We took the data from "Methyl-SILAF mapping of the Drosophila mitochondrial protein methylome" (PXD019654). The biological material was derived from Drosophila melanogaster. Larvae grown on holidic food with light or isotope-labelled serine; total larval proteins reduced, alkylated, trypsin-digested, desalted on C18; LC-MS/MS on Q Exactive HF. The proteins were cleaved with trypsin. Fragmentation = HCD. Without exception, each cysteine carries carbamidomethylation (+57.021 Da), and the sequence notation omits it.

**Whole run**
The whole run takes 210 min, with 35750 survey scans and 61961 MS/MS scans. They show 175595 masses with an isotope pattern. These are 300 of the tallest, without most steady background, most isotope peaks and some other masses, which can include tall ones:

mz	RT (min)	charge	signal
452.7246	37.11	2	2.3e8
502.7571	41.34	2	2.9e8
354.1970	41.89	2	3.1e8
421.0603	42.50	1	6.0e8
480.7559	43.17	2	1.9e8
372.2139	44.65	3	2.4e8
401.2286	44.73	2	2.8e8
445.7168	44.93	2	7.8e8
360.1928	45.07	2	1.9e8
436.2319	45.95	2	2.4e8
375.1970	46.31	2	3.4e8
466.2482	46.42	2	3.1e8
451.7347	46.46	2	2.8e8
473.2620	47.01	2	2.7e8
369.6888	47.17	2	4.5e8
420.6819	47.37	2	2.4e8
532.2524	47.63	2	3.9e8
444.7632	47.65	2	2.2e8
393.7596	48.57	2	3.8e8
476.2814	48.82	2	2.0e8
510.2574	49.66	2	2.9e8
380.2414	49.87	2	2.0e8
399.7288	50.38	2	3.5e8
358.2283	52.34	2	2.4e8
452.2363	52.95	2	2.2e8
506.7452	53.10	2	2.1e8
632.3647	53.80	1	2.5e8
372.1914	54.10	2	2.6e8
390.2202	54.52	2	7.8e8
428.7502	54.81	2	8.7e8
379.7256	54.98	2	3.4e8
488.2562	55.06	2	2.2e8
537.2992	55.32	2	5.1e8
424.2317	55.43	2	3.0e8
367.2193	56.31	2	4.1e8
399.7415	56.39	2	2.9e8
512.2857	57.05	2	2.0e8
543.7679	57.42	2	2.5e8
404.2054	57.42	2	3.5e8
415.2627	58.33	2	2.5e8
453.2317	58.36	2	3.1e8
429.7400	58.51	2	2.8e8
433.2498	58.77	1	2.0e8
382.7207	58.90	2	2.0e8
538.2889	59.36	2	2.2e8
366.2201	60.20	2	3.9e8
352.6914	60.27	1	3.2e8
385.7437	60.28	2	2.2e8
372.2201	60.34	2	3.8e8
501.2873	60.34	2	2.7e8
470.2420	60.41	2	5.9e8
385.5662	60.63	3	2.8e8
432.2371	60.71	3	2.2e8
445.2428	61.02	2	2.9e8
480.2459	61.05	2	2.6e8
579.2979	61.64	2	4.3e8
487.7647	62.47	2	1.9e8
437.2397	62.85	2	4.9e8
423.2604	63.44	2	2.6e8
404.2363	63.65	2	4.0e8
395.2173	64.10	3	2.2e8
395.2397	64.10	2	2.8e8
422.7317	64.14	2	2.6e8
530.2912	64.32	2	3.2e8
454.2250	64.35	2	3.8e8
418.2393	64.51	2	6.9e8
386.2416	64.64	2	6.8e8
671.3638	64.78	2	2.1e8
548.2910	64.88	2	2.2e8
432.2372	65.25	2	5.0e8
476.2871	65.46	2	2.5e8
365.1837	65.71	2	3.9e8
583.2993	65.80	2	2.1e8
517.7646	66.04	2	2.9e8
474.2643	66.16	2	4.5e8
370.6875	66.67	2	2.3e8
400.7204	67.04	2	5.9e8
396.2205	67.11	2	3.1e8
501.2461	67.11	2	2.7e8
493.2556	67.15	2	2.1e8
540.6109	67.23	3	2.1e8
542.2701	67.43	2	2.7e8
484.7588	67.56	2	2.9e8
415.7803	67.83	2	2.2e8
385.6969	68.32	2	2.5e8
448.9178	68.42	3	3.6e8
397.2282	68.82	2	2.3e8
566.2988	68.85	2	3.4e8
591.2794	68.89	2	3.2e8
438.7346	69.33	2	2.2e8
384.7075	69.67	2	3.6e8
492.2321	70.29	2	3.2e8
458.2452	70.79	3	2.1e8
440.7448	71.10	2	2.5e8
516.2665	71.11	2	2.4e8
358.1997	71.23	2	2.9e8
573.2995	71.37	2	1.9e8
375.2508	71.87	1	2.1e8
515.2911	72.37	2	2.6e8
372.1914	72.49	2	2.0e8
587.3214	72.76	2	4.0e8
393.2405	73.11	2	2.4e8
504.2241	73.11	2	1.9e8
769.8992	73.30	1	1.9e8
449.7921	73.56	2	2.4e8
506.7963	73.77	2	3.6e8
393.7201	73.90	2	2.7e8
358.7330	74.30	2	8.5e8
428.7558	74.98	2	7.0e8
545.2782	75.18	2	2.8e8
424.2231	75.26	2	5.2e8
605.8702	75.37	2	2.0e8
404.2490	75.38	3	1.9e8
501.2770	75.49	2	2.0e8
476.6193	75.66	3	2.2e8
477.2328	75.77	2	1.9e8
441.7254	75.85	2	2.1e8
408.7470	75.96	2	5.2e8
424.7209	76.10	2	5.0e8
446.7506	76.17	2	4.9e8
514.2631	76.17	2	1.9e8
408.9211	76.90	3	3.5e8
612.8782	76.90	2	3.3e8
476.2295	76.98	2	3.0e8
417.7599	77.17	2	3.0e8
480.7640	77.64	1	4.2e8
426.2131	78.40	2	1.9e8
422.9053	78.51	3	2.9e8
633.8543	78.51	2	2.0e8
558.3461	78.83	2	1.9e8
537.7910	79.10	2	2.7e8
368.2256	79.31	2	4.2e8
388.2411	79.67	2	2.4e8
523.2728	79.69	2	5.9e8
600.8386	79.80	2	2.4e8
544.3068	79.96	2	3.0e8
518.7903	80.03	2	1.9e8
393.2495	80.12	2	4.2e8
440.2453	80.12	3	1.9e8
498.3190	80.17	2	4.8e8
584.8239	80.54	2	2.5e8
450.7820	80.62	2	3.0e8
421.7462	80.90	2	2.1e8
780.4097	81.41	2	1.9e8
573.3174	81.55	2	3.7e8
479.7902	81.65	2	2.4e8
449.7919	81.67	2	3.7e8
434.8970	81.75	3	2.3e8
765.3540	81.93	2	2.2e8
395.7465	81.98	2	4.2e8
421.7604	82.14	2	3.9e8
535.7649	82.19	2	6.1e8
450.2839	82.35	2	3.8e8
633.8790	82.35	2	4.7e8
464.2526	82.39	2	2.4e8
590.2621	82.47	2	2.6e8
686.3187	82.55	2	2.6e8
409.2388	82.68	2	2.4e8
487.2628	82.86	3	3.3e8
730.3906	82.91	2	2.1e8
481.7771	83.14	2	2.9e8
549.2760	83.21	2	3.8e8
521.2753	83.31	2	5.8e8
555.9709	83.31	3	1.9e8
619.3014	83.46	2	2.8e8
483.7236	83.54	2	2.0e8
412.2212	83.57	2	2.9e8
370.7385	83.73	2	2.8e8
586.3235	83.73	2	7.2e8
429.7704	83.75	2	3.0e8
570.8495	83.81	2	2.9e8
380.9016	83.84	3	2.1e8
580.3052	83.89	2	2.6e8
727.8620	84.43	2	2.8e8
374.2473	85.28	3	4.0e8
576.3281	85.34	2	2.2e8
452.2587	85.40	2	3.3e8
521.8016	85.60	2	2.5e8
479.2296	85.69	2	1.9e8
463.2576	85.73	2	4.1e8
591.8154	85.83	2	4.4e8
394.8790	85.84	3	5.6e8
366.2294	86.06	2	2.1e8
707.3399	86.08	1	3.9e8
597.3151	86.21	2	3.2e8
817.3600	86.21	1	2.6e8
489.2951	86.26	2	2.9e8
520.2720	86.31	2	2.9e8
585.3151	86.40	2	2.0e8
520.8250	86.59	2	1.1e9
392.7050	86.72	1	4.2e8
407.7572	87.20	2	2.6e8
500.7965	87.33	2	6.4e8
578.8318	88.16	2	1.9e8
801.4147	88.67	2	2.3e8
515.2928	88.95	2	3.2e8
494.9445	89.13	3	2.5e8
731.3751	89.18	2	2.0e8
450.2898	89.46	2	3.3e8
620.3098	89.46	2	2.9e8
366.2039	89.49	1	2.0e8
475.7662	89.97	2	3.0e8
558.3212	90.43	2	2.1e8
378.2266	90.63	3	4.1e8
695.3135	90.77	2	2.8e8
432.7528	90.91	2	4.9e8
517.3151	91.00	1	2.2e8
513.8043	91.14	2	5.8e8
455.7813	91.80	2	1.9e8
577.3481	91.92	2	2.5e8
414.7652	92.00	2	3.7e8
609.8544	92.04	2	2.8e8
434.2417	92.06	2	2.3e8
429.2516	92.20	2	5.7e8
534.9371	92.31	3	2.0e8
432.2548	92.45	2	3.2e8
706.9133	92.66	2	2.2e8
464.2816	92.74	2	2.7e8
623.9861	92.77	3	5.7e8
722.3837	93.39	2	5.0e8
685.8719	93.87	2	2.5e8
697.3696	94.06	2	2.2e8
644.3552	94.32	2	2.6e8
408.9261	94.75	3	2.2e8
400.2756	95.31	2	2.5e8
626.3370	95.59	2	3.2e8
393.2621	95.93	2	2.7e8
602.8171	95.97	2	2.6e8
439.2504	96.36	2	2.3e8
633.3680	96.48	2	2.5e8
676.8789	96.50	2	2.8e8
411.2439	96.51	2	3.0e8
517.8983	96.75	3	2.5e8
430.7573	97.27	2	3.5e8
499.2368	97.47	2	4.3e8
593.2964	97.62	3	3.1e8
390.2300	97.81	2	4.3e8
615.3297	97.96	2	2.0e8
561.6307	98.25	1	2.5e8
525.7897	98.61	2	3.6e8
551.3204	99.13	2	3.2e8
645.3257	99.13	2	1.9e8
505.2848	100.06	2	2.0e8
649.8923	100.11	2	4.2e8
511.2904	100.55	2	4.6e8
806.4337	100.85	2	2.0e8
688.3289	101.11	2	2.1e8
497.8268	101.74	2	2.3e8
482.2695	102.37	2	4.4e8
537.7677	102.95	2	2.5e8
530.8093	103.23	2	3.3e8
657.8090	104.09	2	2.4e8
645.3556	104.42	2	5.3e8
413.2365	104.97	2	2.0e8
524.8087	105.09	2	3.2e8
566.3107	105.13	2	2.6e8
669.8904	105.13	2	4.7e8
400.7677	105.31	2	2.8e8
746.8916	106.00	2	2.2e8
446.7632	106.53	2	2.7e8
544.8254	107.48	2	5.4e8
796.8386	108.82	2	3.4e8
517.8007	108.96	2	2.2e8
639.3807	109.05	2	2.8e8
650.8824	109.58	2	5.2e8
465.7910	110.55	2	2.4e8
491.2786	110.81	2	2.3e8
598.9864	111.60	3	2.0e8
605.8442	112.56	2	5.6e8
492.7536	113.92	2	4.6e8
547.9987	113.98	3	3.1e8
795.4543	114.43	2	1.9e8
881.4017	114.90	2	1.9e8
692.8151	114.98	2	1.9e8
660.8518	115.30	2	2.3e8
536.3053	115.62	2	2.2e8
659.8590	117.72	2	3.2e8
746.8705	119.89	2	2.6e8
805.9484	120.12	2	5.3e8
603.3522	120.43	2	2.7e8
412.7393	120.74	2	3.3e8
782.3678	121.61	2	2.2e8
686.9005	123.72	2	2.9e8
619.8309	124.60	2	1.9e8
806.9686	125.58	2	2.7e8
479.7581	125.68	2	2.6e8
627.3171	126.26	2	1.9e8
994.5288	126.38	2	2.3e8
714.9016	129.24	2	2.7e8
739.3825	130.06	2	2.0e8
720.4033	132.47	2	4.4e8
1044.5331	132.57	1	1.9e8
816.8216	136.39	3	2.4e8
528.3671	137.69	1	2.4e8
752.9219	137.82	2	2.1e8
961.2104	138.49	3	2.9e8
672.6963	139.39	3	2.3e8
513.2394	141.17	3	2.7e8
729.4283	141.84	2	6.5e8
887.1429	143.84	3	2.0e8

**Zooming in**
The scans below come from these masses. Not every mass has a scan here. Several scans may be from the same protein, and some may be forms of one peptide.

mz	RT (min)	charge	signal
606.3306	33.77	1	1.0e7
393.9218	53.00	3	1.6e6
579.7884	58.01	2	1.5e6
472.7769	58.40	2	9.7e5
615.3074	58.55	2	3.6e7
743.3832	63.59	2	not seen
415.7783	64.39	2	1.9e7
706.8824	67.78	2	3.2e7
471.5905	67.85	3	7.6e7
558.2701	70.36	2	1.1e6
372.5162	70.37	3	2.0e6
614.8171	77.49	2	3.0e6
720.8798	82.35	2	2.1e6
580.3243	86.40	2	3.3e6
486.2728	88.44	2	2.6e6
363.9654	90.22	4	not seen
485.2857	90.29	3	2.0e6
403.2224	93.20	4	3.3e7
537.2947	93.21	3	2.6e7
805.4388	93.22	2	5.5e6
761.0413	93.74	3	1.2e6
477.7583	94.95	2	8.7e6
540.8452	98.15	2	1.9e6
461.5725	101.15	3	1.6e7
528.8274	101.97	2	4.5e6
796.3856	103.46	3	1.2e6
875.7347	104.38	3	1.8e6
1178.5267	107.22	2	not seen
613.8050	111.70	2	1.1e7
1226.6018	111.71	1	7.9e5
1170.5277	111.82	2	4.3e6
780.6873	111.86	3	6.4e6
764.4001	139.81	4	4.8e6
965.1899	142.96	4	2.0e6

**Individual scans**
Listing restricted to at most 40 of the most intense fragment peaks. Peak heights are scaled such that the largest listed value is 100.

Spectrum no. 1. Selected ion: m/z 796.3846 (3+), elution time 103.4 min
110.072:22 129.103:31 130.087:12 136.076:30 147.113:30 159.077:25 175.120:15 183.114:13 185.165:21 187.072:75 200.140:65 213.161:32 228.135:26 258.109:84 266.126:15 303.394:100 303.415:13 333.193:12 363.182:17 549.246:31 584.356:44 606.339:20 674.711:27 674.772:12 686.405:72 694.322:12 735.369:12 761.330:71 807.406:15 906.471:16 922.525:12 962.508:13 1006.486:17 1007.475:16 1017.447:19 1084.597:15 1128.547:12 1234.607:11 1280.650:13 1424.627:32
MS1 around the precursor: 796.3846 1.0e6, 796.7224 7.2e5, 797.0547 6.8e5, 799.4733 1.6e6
Rank 1: DAAVGGIIHQPFYQQPDGEMGR via the M+1 peak (0.90)
Protein: 3'(2'),5'-bisphosphate nucleotidase 1 (Dmel\CG7789, Q9VAG9)
Peak identities: 175.120 y1+, 363.182 y3+, 549.246 y5+, 761.330 y7+, 1017.447 y9+, 1424.627 y12+, 187.072 b2+, 258.109 b3+, 962.508 b10+, 266.126 y5-H2O++, 1006.486 y18-H2O++, 159.077 a2+, 228.135 internal AVG, 110.072 H immonium, 136.076 Y immonium

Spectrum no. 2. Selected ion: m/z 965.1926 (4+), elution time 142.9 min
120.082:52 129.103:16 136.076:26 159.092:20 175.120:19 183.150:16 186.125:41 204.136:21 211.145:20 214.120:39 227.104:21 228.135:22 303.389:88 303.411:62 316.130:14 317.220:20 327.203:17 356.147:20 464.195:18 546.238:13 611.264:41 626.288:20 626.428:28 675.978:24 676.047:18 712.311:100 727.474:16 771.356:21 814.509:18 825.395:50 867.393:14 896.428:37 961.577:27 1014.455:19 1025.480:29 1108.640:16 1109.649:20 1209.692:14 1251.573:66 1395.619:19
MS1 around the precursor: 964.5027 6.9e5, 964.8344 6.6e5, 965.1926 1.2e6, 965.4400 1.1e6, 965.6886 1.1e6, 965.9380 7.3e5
Rank 1: WENPLMGWASSGDPLSNMNVQFGSPEEAITFCER via the M+1 peak (0.80)
Protein: NADH dehydrogenase [ubiquinone] iron-sulfur protein 4, mitochondrial (ND-18, Q9VWI0), if the peptide is right
Peak identities: 175.120 y1+, 464.195 y3+, 611.264 y4+, 712.311 y5+, 825.395 y6+, 896.428 y7+, 1025.480 y8+, 1251.573 y10+, 626.288 y10++, 1395.619 y12+, 316.130 b2+, 771.356 b6+, 1014.455 b8+, 183.150 internal PL-CO, 186.125 internal NV-CO, 211.145 internal PL, 214.120 internal NV, 227.104 internal PE, 228.135 internal VQ, 356.147 internal PEE, 120.082 F immonium, 159.092 W immonium

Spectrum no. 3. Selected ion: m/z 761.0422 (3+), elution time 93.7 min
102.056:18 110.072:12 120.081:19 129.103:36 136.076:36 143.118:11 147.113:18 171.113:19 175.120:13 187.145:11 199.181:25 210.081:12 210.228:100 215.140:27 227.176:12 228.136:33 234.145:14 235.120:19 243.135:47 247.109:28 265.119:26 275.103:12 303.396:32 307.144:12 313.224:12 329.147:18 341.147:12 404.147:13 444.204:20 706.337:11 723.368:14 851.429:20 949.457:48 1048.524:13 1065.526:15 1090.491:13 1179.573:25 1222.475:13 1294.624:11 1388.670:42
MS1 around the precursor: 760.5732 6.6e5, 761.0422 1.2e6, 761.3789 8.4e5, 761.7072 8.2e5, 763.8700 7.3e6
Rank 1: IGGLSSSYQPENVGSVYVHCK (0.90)
Protein: Phosphatidylglycerophosphatase and protein-tyrosine phosphatase 1 (PTPMT1, Q86BN8)
Peak identities: 147.113 y1+, 307.144 y2+, 444.204 y3+, 706.337 y5+, 949.457 y8+, 1048.524 y9+, 1388.670 y12+, 171.113 b2+, 228.136 b3+, 129.103 y1-H2O+, 143.118 a2+, 341.147 internal PEN, 102.056 E immonium, 110.072 H immonium, 136.076 Y immonium

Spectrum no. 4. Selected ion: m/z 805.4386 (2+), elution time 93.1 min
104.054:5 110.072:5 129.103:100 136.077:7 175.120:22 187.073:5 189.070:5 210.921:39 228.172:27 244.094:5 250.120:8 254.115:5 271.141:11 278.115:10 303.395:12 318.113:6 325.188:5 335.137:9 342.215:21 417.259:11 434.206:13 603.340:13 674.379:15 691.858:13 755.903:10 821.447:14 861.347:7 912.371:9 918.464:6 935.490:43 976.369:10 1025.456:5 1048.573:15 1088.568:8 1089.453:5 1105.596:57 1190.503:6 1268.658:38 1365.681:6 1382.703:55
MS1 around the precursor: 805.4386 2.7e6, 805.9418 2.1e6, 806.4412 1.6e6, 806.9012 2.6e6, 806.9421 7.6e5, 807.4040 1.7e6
Rank 1: VKNYGINFAWNKR (0.99)
Protein: NADH dehydrogenase [ubiquinone] iron-sulfur protein 4, mitochondrial (ND-18, Q9VWI0)
Peak identities: 175.120 y1+, 417.259 y3+, 603.340 y4+, 674.379 y5+, 821.447 y6+, 935.490 y7+, 1048.573 y8+, 1105.596 y9+, 1268.658 y10+, 1382.703 y11+, 691.858 y11++, 755.903 y12++, 228.172 b2+, 342.215 b3+, 918.464 y7-NH3+, 1088.568 y9-NH3+, 1365.681 y11-NH3+, 325.188 b3-NH3+, 250.120 internal NY-CO, 278.115 internal NY, 335.137 internal NYG, 136.077 Y immonium

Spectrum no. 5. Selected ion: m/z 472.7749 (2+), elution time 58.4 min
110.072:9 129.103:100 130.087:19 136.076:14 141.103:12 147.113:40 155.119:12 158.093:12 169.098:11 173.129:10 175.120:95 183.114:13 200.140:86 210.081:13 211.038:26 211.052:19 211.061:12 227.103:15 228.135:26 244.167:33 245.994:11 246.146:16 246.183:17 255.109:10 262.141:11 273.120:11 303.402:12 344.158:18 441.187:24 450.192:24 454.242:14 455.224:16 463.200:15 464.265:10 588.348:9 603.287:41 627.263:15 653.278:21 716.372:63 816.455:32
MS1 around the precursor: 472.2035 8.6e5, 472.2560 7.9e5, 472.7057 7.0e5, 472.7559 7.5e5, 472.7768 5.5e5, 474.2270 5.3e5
Rank 1: KGDLGIVDK (0.90)
Protein: 3'(2'),5'-bisphosphate nucleotidase 1 (Dmel\CG7789, Q9VAG9)
Peak identities: 147.113 y1+, 262.141 y2+, 816.455 y8+, 129.103 y1-H2O+, 130.087 y1-NH3+, 169.098 b2-NH3+, 464.265 parent-NH3++

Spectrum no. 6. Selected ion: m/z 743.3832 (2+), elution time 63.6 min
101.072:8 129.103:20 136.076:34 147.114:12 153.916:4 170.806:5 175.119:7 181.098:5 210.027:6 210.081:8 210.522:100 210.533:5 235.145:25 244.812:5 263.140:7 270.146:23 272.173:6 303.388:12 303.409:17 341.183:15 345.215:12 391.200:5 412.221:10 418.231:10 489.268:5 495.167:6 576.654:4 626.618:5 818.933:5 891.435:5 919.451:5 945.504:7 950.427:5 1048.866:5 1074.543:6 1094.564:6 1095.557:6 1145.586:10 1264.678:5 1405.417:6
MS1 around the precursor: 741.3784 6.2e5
Rank 1: APTAAGHPVWYSTK (0.60)
Protein: HDC10152 (HDC10152, Q6IL74), if the peptide is right
Peak identities: 147.114 y1+, 1074.543 y9+, 1145.586 y10+, 270.146 b3+, 341.183 b4+, 412.221 b5+, 129.103 y1-H2O+, 136.076 Y immonium

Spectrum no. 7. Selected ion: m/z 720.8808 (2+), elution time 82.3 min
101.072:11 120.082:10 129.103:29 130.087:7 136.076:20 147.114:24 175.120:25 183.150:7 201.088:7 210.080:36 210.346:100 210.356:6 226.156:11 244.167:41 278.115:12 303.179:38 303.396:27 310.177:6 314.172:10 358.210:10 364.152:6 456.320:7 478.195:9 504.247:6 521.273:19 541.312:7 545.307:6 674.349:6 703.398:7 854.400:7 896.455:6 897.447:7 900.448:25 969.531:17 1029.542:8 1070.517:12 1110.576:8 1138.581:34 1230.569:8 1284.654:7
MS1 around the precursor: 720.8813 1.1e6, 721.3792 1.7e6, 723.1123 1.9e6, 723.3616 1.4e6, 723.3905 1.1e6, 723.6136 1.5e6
Rank 1: (+27.99)-TALARPEELEQR (0.85)
Protein: NADH dehydrogenase [ubiquinone] iron-sulfur protein 4, mitochondrial (ND-18, Q9VWI0)
Peak identities: 175.120 y1+, 303.179 y2+, 545.307 y4+, 674.349 y5+, 900.448 y7+, 201.088 b2+, 314.172 b3+, 541.312 b5+, 896.455 b8+, 1138.581 b10+, 101.072 Q immonium

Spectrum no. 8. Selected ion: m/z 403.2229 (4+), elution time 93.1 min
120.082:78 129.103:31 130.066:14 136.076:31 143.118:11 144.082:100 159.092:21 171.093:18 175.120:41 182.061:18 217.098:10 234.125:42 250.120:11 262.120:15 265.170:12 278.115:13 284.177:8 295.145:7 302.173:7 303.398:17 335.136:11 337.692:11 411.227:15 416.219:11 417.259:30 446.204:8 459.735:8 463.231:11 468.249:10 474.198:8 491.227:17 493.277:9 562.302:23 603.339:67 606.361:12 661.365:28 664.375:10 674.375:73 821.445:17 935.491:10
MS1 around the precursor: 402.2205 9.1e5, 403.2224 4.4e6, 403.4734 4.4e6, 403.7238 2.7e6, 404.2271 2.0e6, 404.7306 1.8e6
Same neutral mass as scan 4, in a different charge state and at about the same time. Shared peaks include scan 4's y1+, y3+, y4+, y5+, y6+ and y7+.
Rank 1: VKNYGINFAWNKR (0.99)
Protein: NADH dehydrogenase [ubiquinone] iron-sulfur protein 4, mitochondrial (ND-18, Q9VWI0)
Peak identities: 175.120 y1+, 417.259 y3+, 603.339 y4+, 302.173 y4++, 674.375 y5+, 337.692 y5++, 821.445 y6+, 411.227 y6++, 935.491 y7+, 468.249 y7++, 562.302 b5+, 459.735 y7-NH3++, 234.125 internal NF-CO, 250.120 internal NY-CO, 262.120 internal NF, 278.115 internal NY, 335.136 internal NYG, 463.231 internal KNYG, 120.082 F immonium, 136.076 Y immonium, 159.092 W immonium

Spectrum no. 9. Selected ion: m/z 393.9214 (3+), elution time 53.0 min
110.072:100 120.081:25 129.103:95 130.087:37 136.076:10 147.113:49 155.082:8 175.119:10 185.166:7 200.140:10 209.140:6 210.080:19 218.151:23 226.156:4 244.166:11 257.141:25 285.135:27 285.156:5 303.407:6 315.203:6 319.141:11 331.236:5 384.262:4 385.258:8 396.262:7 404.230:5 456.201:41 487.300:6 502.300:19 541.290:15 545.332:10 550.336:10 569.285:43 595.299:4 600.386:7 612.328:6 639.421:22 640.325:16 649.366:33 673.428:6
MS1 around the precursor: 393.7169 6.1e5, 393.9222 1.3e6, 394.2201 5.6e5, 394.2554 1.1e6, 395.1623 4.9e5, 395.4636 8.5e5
Rank 1: EALVKPVKAPK (0.99)
Protein: Large ribosomal subunit protein eL34 (RpL34b, Q9VHE5)
Peak identities: 147.113 y1+, 244.166 y2+, 315.203 y3+, 639.421 y6+, 384.262 y7++, 129.103 y1-H2O+, 130.087 y1-NH3+, 226.156 y2-H2O+

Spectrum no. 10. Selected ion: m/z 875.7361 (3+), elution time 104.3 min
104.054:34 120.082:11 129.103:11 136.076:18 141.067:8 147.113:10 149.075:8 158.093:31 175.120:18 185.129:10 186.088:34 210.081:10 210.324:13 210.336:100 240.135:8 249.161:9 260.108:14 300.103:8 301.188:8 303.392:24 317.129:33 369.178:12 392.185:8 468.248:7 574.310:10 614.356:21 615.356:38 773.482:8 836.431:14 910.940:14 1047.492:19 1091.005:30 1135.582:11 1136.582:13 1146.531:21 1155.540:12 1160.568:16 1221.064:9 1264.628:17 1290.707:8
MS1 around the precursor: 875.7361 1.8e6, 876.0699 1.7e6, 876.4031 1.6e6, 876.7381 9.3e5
Rank 1: NAMQSGTDNVNTWQIEFDNRER (0.90)
Protein: NADH dehydrogenase [ubiquinone] iron-sulfur protein 4, mitochondrial (ND-18, Q9VWI0)
Peak identities: 175.120 y1+, 574.310 y4+, 910.940 y14++, 1047.492 y17++, 1091.005 y18++, 186.088 b2+, 317.129 b3+, 1146.531 y19-NH3++, 300.103 b3-NH3+, 158.093 a2+, 104.054 M immonium, 120.082 F immonium

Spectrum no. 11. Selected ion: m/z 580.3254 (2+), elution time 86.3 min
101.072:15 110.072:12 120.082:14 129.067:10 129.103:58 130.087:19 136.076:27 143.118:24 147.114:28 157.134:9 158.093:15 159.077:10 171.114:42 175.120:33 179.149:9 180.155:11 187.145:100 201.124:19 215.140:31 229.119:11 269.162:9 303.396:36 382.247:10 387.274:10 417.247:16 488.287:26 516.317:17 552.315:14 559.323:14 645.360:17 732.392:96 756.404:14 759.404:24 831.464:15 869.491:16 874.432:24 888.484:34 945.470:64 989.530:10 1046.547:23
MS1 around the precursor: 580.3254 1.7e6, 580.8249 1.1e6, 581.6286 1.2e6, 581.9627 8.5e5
Rank 1: LGTGVSEVLER (0.90)
Protein: Translation factor waclaw, mitochondrial (waw, Q9VRH6)
Peak identities: 175.120 y1+, 417.247 y3+, 516.317 y4+, 645.360 y5+, 732.392 y6+, 831.464 y7+, 888.484 y8+, 989.530 y9+, 1046.547 y10+, 171.114 b2+, 158.093 y1-NH3+, 143.118 a2+
Probable second peptide in the scan: TLADAEGDVLR (2+, m/z 580.30): 215.140 b2+, 387.274 y3+, 559.323 y5+, 759.404 y7+, 874.432 y8+, 945.470 y9+

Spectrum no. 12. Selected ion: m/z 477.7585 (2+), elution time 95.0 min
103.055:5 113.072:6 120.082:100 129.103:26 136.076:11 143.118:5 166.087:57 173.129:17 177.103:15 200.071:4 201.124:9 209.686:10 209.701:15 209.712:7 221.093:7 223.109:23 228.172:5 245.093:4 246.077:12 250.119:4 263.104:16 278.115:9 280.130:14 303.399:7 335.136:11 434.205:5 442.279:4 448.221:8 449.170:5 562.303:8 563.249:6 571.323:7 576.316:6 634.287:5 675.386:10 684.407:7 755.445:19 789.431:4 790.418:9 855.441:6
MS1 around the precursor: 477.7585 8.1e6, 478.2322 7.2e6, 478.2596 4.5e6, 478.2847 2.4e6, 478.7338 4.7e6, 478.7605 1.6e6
Relative to scan 8, this peptide measures about 655.36 Da lighter. Shared peaks include that scan's b5+. Moved by the same mass: scan 8's y6+ to 166.087 (y1+ here), y7+ to 280.130 (y2+ here).
Rank 1: VKNYGINF (0.98)
Protein: NADH dehydrogenase [ubiquinone] iron-sulfur protein 4, mitochondrial (ND-18, Q9VWI0)
Peak identities: 166.087 y1+, 280.130 y2+, 855.441 y7+, 228.172 b2+, 562.303 b5+, 675.386 b6+, 789.431 b7+, 263.104 y2-NH3+, 221.093 internal YG, 250.119 internal NY-CO, 278.115 internal NY, 335.136 internal NYG, 448.221 internal NYGI, 120.082 F immonium, 136.076 Y immonium

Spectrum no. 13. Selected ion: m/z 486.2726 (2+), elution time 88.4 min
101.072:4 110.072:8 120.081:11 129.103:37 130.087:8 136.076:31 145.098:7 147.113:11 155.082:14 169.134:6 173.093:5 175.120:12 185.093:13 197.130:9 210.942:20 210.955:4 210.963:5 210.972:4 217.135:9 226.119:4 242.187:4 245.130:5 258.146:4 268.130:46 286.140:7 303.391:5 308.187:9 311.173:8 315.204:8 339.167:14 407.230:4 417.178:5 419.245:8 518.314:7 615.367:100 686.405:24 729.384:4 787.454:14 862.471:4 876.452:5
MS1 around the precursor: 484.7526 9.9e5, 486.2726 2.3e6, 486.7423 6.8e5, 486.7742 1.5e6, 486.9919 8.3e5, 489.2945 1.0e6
Rank 1: (+42.01)-AATAPVIMR (0.99)
Protein: 3'(2'),5'-bisphosphate nucleotidase 1 (Dmel\CG7789, Q9VAG9)
Peak identities: 175.120 y1+, 419.245 y3+, 518.314 y4+, 615.367 y5+, 308.187 y5++, 686.405 y6+, 787.454 y7+, 185.093 b2+, 286.140 b3+, 268.130 b3-H2O+, 339.167 b4-H2O+, 258.146 a3+, 145.098 internal AT-CO, 155.082 internal AT-H2O, 169.134 internal PV-CO, 173.093 internal AT, 197.130 internal PV

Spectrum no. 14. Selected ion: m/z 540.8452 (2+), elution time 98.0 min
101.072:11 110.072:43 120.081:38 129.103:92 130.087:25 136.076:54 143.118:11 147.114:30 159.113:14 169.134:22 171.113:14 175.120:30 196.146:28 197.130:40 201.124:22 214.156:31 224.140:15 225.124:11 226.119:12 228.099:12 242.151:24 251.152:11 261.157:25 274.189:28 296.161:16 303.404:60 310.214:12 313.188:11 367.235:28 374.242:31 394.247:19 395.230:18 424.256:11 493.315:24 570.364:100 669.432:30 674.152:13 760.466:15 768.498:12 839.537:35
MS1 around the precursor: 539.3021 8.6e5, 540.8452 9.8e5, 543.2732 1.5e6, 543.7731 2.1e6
Rank 1: QLAVVPVLNK (0.99)
Protein: Translation factor waclaw, mitochondrial (waw, Q9VRH6)
Peak identities: 147.114 y1+, 261.157 y2+, 374.242 y3+, 570.364 y5+, 669.432 y6+, 768.498 y7+, 839.537 y8+, 242.151 b2+, 313.188 b3+, 129.103 y1-H2O+, 130.087 y1-NH3+, 224.140 b2-H2O+, 225.124 b2-NH3+, 296.161 b3-NH3+, 394.247 b4-H2O+, 395.230 b4-NH3+, 493.315 b5-H2O+, 101.072 a1+, 214.156 a2+, 143.118 internal AV-CO, 169.134 internal VP-CO, 171.113 internal AV, 197.130 internal VP, 310.214 internal PVL, 367.235 internal AVVP, 424.256 internal PVLN

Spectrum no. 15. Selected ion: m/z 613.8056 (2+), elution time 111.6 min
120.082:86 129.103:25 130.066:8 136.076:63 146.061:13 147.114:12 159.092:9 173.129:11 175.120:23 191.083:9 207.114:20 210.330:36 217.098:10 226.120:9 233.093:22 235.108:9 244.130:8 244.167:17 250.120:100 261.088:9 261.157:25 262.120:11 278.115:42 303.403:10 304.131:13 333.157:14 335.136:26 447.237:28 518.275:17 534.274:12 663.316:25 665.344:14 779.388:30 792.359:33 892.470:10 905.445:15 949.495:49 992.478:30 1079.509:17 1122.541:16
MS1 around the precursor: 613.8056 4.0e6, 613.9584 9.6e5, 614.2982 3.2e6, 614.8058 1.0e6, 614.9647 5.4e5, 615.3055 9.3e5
Rank 1: NYGINFAWNK (0.99)
Protein: NADH dehydrogenase [ubiquinone] iron-sulfur protein 4, mitochondrial (ND-18, Q9VWI0)
Peak identities: 147.114 y1+, 261.157 y2+, 447.237 y3+, 518.275 y4+, 665.344 y5+, 779.388 y6+, 892.470 y7+, 949.495 y8+, 278.115 b2+, 335.136 b3+, 129.103 y1-H2O+, 244.130 y2-NH3+, 261.088 b2-NH3+, 250.120 a2+, 262.120 internal NF, 333.157 internal NFA, 120.082 F immonium, 136.076 Y immonium, 159.092 W immonium
Probable second peptide in the scan: FSSLEEMIDR (2+, m/z 613.79): 175.120 y1+, 235.108 b2+, 534.274 y4+, 663.316 y5+, 792.359 y6+, 905.445 y7+, 992.478 y8+, 1079.509 y9+

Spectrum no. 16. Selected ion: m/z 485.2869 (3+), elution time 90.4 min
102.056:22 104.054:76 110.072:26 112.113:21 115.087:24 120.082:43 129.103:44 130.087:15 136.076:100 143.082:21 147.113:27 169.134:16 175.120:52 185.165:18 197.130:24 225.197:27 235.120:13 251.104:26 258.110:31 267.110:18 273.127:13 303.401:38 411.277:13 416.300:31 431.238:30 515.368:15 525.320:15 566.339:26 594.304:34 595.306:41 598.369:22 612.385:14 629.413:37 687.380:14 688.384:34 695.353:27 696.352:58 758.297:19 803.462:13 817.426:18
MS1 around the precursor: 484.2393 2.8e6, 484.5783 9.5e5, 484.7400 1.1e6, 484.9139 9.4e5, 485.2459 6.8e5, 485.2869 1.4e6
Rank 1: VPHETFINVLKR via the M+1 peak (0.85)
Protein: Translation factor waclaw, mitochondrial (waw, Q9VRH6)
Peak identities: 175.120 y1+, 416.300 y3+, 515.368 y4+, 629.413 y5+, 197.130 b2+, 612.385 y5-NH3+, 169.134 a2+, 102.056 E immonium, 110.072 H immonium, 120.082 F immonium

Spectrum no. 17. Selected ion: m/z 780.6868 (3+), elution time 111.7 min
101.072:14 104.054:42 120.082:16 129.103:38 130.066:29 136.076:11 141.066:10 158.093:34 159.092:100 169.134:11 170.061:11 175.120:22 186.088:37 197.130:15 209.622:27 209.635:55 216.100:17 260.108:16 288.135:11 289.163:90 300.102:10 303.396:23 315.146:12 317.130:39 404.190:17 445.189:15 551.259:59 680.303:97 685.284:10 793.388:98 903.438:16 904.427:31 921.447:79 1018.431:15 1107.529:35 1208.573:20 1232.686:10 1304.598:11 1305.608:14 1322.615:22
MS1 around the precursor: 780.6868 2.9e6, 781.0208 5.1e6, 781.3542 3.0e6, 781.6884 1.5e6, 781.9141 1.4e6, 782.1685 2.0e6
Against scan 10, this peptide measures about 285.15 Da lighter. Recurring here: that scan's b2+, b3+ and y1+. Moved by the same mass: scan 10's y4+ to 289.163 (y2+ here).
Rank 1: NAMQSGTDNVNTWQIEFDNR (0.99)
Protein: NADH dehydrogenase [ubiquinone] iron-sulfur protein 4, mitochondrial (ND-18, Q9VWI0)
Peak identities: 175.120 y1+, 289.163 y2+, 404.190 y3+, 551.259 y4+, 680.303 y5+, 793.388 y6+, 921.447 y7+, 1107.529 y8+, 1208.573 y9+, 1322.615 y10+, 186.088 b2+, 317.130 b3+, 445.189 b4+, 1018.431 b10+, 903.438 y7-H2O+, 904.427 y7-NH3+, 1304.598 y10-H2O+, 300.102 b3-NH3+, 158.093 a2+, 216.100 internal QS, 260.108 internal MQ, 288.135 internal TW, 315.146 internal WQ, 101.072 Q immonium, 104.054 M immonium, 120.082 F immonium, 159.092 W immonium, 1305.608 y10-H2O+ M+1

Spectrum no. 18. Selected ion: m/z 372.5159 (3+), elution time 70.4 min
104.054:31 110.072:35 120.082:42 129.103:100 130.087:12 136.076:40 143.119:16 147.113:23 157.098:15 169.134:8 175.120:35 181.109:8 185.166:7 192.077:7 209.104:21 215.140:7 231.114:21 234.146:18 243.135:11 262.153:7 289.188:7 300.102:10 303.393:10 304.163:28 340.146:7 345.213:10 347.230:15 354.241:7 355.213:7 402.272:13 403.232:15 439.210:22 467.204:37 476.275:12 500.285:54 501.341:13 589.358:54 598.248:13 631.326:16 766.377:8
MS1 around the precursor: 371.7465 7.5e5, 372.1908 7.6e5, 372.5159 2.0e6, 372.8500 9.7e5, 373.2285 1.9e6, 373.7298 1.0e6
Rank 1: EFAHMPVER (0.99)
Protein: Translation factor waclaw, mitochondrial (waw, Q9VRH6)
Peak identities: 175.120 y1+, 304.163 y2+, 403.232 y3+, 500.285 y4+, 631.326 y5+, 467.204 b4-H2O+, 598.248 b5-H2O+, 340.146 internal AHM, 104.054 M immonium, 110.072 H immonium, 120.082 F immonium

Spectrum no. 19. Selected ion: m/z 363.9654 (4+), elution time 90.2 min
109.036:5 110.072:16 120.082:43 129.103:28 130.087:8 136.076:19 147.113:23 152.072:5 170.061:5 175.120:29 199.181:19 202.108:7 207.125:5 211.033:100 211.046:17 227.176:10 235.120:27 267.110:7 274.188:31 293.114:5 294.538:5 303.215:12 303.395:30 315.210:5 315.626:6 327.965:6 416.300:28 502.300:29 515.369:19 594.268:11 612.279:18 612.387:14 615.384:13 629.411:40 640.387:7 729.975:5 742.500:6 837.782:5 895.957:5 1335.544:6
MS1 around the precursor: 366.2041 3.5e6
Rank 1: VPHETFINVLKR (0.99)
Protein: Translation factor waclaw, mitochondrial (waw, Q9VRH6)
Peak identities: 175.120 y1+, 303.215 y2+, 416.300 y3+, 515.369 y4+, 629.411 y5+, 315.210 y5++, 742.500 y6+, 612.387 y5-NH3+, 612.279 internal PHETF, 110.072 H immonium, 120.082 F immonium

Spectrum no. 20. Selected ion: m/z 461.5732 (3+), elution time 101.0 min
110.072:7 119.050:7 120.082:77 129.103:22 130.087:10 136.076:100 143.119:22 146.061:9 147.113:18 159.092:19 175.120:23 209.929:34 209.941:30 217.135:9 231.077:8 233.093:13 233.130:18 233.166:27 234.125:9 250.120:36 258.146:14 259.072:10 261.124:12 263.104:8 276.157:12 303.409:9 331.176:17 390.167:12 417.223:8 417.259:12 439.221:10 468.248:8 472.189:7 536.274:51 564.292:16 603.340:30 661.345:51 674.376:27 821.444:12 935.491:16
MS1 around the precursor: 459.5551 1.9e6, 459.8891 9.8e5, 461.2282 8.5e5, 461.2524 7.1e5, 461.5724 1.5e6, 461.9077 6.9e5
Compared with scan 15, the neutral mass is about 156.10 Da heavier. Moved by the same mass: scan 15's y2+ to 417.259 (y3+ here), y3+ to 603.340 (y4+ here), y4+ to 674.376 (y5+ here), y5+ to 821.444 (y6+ here), y6+ to 935.491 (y7+ here).
Rank 1: NYGINFAWNKR (0.99)
Protein: NADH dehydrogenase [ubiquinone] iron-sulfur protein 4, mitochondrial (ND-18, Q9VWI0)
Peak identities: 175.120 y1+, 417.259 y3+, 603.340 y4+, 674.376 y5+, 821.444 y6+, 935.491 y7+, 468.248 y7++, 250.120 a2+, 120.082 F immonium, 136.076 Y immonium, 159.092 W immonium

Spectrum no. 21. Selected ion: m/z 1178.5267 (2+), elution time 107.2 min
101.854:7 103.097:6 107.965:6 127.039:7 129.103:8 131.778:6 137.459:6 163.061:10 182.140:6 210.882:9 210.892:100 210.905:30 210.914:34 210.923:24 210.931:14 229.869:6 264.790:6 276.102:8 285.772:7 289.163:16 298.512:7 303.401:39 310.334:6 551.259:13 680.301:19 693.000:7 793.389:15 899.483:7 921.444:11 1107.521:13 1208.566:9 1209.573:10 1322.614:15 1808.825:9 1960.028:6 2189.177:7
Compared with scan 17, the neutral mass is about 16.00 Da heavier. Recurring here: that scan's y2+, y4+, y5+, y6+, y7+, y8+, y9+ and y10+.
Rank 1: NAM(+15.99)QSGTDNVNTWQIEFDNR (0.90)
Protein: NADH dehydrogenase [ubiquinone] iron-sulfur protein 4, mitochondrial (ND-18, Q9VWI0)
Peak identities: 289.163 y2+, 551.259 y4+, 680.301 y5+, 793.389 y6+, 921.444 y7+, 1107.521 y8+, 1208.566 y9+, 1322.614 y10+, 1808.825 y15+, 1209.573 y9+ M+1

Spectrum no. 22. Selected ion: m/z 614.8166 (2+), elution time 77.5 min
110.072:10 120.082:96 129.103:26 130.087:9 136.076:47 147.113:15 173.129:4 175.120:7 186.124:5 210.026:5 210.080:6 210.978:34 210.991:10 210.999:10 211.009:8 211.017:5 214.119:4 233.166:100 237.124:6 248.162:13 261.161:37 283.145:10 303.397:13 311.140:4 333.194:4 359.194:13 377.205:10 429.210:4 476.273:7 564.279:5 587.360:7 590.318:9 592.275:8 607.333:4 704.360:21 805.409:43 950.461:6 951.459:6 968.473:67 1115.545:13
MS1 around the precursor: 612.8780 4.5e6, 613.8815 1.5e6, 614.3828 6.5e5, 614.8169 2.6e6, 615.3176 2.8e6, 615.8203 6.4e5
Rank 1: LFYTNNVETK (0.99)
Protein: Phosphatidylglycerophosphatase and protein-tyrosine phosphatase 1 (PTPMT1, Q86BN8)
Peak identities: 147.113 y1+, 248.162 y2+, 377.205 y3+, 476.273 y4+, 590.318 y5+, 704.360 y6+, 805.409 y7+, 968.473 y8+, 1115.545 y9+, 261.161 b2+, 129.103 y1-H2O+, 130.087 y1-NH3+, 359.194 y3-H2O+, 950.461 y8-H2O+, 233.166 a2+, 186.124 internal NV-CO, 214.119 internal NV, 283.145 internal FY-CO, 311.140 internal FY, 429.210 internal TNNV, 120.082 F immonium, 136.076 Y immonium, 951.459 y8-H2O+ M+1

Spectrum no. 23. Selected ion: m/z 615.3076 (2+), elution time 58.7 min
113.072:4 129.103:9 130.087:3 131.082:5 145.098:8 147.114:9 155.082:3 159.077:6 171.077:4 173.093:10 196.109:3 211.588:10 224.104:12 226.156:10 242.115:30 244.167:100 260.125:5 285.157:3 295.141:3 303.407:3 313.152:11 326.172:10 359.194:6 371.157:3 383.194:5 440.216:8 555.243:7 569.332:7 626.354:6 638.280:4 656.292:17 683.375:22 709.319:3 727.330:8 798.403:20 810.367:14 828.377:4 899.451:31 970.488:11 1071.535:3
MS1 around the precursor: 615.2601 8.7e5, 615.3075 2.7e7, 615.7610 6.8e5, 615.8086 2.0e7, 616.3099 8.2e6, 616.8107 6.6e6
Rank 1: ASTATDGGPLDPK (0.99)
Protein: NADH dehydrogenase [ubiquinone] iron-sulfur protein 4, mitochondrial (ND-18, Q9VWI0)
Peak identities: 147.114 y1+, 244.167 y2+, 359.194 y3+, 569.332 y5+, 626.354 y6+, 683.375 y7+, 798.403 y8+, 899.451 y9+, 970.488 y10+, 1071.535 y11+, 159.077 b2+, 260.125 b3+, 129.103 y1-H2O+, 130.087 y1-NH3+, 226.156 y2-H2O+, 242.115 b3-H2O+, 313.152 b4-H2O+, 131.082 a2+, 145.098 internal TA-CO, 155.082 internal GP, 173.093 internal TA, 326.172 internal PLD, 383.194 internal GPLD

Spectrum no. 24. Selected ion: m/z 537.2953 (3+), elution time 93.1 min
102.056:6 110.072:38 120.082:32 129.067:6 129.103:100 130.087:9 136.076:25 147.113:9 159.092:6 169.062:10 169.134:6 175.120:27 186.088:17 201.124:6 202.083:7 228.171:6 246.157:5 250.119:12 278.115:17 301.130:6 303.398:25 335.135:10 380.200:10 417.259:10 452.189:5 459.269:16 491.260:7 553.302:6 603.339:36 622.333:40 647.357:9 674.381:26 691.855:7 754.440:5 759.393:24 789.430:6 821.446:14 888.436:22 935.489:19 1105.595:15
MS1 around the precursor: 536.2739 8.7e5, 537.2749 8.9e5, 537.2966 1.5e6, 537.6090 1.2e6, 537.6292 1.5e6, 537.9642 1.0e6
The same neutral mass as scan 4, in a different charge state and at about the same time. Recurring here: that scan's y1+, y3+, y4+, y5+, y6+, y7+, y9+ and y11++.
Rank 1: VKNYGINFAWNKR (0.99)
Protein: NADH dehydrogenase [ubiquinone] iron-sulfur protein 4, mitochondrial (ND-18, Q9VWI0)
Peak identities: 175.120 y1+, 417.259 y3+, 603.339 y4+, 674.381 y5+, 821.446 y6+, 935.489 y7+, 1105.595 y9+, 553.302 y9++, 691.855 y11++, 228.171 b2+, 789.430 b7+, 335.135 internal NYG, 120.082 F immonium, 136.076 Y immonium, 159.092 W immonium

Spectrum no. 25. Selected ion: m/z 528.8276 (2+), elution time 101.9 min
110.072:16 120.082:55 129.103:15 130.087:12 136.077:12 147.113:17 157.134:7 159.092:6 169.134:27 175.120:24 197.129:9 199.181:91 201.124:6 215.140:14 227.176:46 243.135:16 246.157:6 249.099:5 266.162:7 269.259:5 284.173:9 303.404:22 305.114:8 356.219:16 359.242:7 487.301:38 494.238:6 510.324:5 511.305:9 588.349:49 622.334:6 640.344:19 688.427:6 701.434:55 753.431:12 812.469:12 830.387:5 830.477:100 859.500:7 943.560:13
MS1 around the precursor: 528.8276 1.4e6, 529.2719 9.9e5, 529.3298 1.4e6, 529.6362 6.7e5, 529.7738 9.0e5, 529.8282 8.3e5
Rank 1: LLELTGAIAR (0.99)
Protein: Translation factor waclaw, mitochondrial (waw, Q9VRH6)
Peak identities: 175.120 y1+, 246.157 y2+, 359.242 y3+, 487.301 y5+, 588.349 y6+, 701.434 y7+, 830.477 y8+, 943.560 y9+, 227.176 b2+, 356.219 b3+, 812.469 y8-H2O+, 199.181 a2+, 197.129 internal LT-H2O, 215.140 internal LT, 243.135 internal LE

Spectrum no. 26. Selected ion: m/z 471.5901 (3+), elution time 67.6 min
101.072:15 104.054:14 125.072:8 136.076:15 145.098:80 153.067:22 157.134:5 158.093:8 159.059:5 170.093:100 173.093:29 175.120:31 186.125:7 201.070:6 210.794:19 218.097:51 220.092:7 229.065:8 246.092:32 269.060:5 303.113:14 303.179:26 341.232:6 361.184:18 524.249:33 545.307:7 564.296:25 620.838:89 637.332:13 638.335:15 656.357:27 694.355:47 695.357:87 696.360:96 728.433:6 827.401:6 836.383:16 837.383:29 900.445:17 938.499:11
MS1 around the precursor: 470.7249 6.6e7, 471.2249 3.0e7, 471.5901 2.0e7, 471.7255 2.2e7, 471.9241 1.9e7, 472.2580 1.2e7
Relative to scan 7, this peptide measures about 28.00 Da lighter. Shared peaks include that scan's y1+, y2+, y4+ and y7+. Shifted by that mass: that scan's b2+ to 173.093.
Rank 1: TALARPEELEQR (0.99)
Protein: NADH dehydrogenase [ubiquinone] iron-sulfur protein 4, mitochondrial (ND-18, Q9VWI0)
Peak identities: 175.120 y1+, 303.179 y2+, 545.307 y4+, 900.445 y7+, 564.296 y9++, 620.838 y10++, 656.357 y11++, 173.093 b2+, 158.093 y1-NH3+, 145.098 a2+, 341.232 internal LAR, 101.072 Q immonium
Probable second peptide in the scan: NMGLYGER (2+, m/z 470.22): 246.092 b2+, 303.113 b3+, 361.184 y3+, 524.249 y4+, 637.332 y5+, 694.355 y6+

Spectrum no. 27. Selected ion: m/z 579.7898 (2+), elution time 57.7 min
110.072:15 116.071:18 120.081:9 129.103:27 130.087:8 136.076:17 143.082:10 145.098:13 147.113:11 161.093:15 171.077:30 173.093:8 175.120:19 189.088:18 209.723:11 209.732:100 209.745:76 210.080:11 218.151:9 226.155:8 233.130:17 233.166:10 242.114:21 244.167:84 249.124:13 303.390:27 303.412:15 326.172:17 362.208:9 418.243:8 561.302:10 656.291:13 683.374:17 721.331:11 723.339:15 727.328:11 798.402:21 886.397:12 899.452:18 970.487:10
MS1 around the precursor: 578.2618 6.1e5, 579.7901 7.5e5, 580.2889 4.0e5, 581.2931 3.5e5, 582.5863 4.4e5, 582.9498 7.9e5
Relative to scan 23, the neutral mass is about 71.04 Da lighter. Recurring here: that scan's y1+, y2+, y7+, y8+, y9+ and y10+. Moved by the same mass: scan 23's b3+ to 189.088 (b2+ here).
Rank 1: STATDGGPLDPK (0.99)
Protein: NADH dehydrogenase [ubiquinone] iron-sulfur protein 4, mitochondrial (ND-18, Q9VWI0)
Peak identities: 147.113 y1+, 244.167 y2+, 683.374 y7+, 798.402 y8+, 899.452 y9+, 970.487 y10+, 189.088 b2+, 129.103 y1-H2O+, 130.087 y1-NH3+, 226.155 y2-H2O+, 171.077 b2-H2O+, 242.114 b3-H2O+, 161.093 a2+, 326.172 internal PLD

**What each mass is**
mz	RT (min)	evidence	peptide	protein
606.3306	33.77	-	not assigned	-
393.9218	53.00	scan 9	EALVKPVKAPK	RpL34b
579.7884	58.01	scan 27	STATDGGPLDPK	ND-18
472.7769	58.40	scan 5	KGDLGIVDK	3'(2'),5'-bisphosphate nucleotidase 1 (Q9VAG9)
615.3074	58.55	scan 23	ASTATDGGPLDPK	ND-18
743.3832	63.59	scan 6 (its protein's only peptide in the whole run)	APTAAGHPVWYSTK (uncertain)	HDC10152 (Q6IL74), if the peptide is right (rests on one peptide)
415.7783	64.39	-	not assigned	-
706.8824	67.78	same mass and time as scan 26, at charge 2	TALARPEELEQR	ND-18
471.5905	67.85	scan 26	TALARPEELEQR	ND-18
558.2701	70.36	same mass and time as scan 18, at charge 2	EFAHMPVER	waw
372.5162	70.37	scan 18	EFAHMPVER	waw
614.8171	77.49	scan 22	LFYTNNVETK	PTPMT1
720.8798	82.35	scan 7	(+27.99)-TALARPEELEQR	ND-18
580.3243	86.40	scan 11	LGTGVSEVLER	waw
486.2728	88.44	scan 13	(+42.01)-AATAPVIMR	3'(2'),5'-bisphosphate nucleotidase 1 (Q9VAG9)
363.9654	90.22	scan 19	VPHETFINVLKR	waw
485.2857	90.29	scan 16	VPHETFINVLKR via the M+1 peak	waw
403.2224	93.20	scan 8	VKNYGINFAWNKR	ND-18
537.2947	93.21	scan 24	VKNYGINFAWNKR	ND-18
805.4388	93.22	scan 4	VKNYGINFAWNKR	ND-18
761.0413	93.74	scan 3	IGGLSSSYQPENVGSVYVHCK	PTPMT1
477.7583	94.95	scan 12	VKNYGINF	ND-18
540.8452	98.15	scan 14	QLAVVPVLNK	waw
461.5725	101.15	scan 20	NYGINFAWNKR	ND-18
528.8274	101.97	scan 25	LLELTGAIAR	waw
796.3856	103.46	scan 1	DAAVGGIIHQPFYQQPDGEMGR via the M+1 peak	3'(2'),5'-bisphosphate nucleotidase 1 (Q9VAG9)
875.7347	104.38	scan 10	NAMQSGTDNVNTWQIEFDNRER	ND-18
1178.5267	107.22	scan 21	NAM(+15.99)QSGTDNVNTWQIEFDNR	ND-18
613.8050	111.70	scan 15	NYGINFAWNK	ND-18
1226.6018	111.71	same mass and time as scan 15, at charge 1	NYGINFAWNK	ND-18
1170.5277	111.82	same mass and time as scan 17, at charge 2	NAMQSGTDNVNTWQIEFDNR	ND-18
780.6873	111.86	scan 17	NAMQSGTDNVNTWQIEFDNR	ND-18
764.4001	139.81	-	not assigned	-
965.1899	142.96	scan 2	WENPLMGWASSGDPLSNMNVQFGSPEEAITFCER via the M+1 peak (uncertain)	ND-18, if the peptide is right

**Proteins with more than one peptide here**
- Scans 1, 5 and 13: 3 peptides of 3'(2'),5'-bisphosphate nucleotidase 1 (Dmel\CG7789, Q9VAG9). These scans cover residues 2-10, 32-40 and 142-163 of its 306 residues.
- Scans 3 and 22: 2 peptides of Phosphatidylglycerophosphatase and protein-tyrosine phosphatase 1 (PTPMT1, Q86BN8). These scans cover residues 122-142 and 190-199 of its 200 residues.
- Scans 4, 7, 8, 10, 12, 15, 17, 20, 21, 23, 24, 26 and 27: 9 peptides of NADH dehydrogenase [ubiquinone] iron-sulfur protein 4, mitochondrial (ND-18, Q9VWI0). These scans cover residues 29-53, 92-113 and 165-177 of its 183 residues. Scan 2 may belong here too.
- Scans 11, 14, 16, 18, 19 and 25: 5 peptides of Translation factor waclaw, mitochondrial (waw, Q9VRH6). These scans cover residues 90-98, 119-128, 217-226, 259-269 and 685-696 of its 696 residues.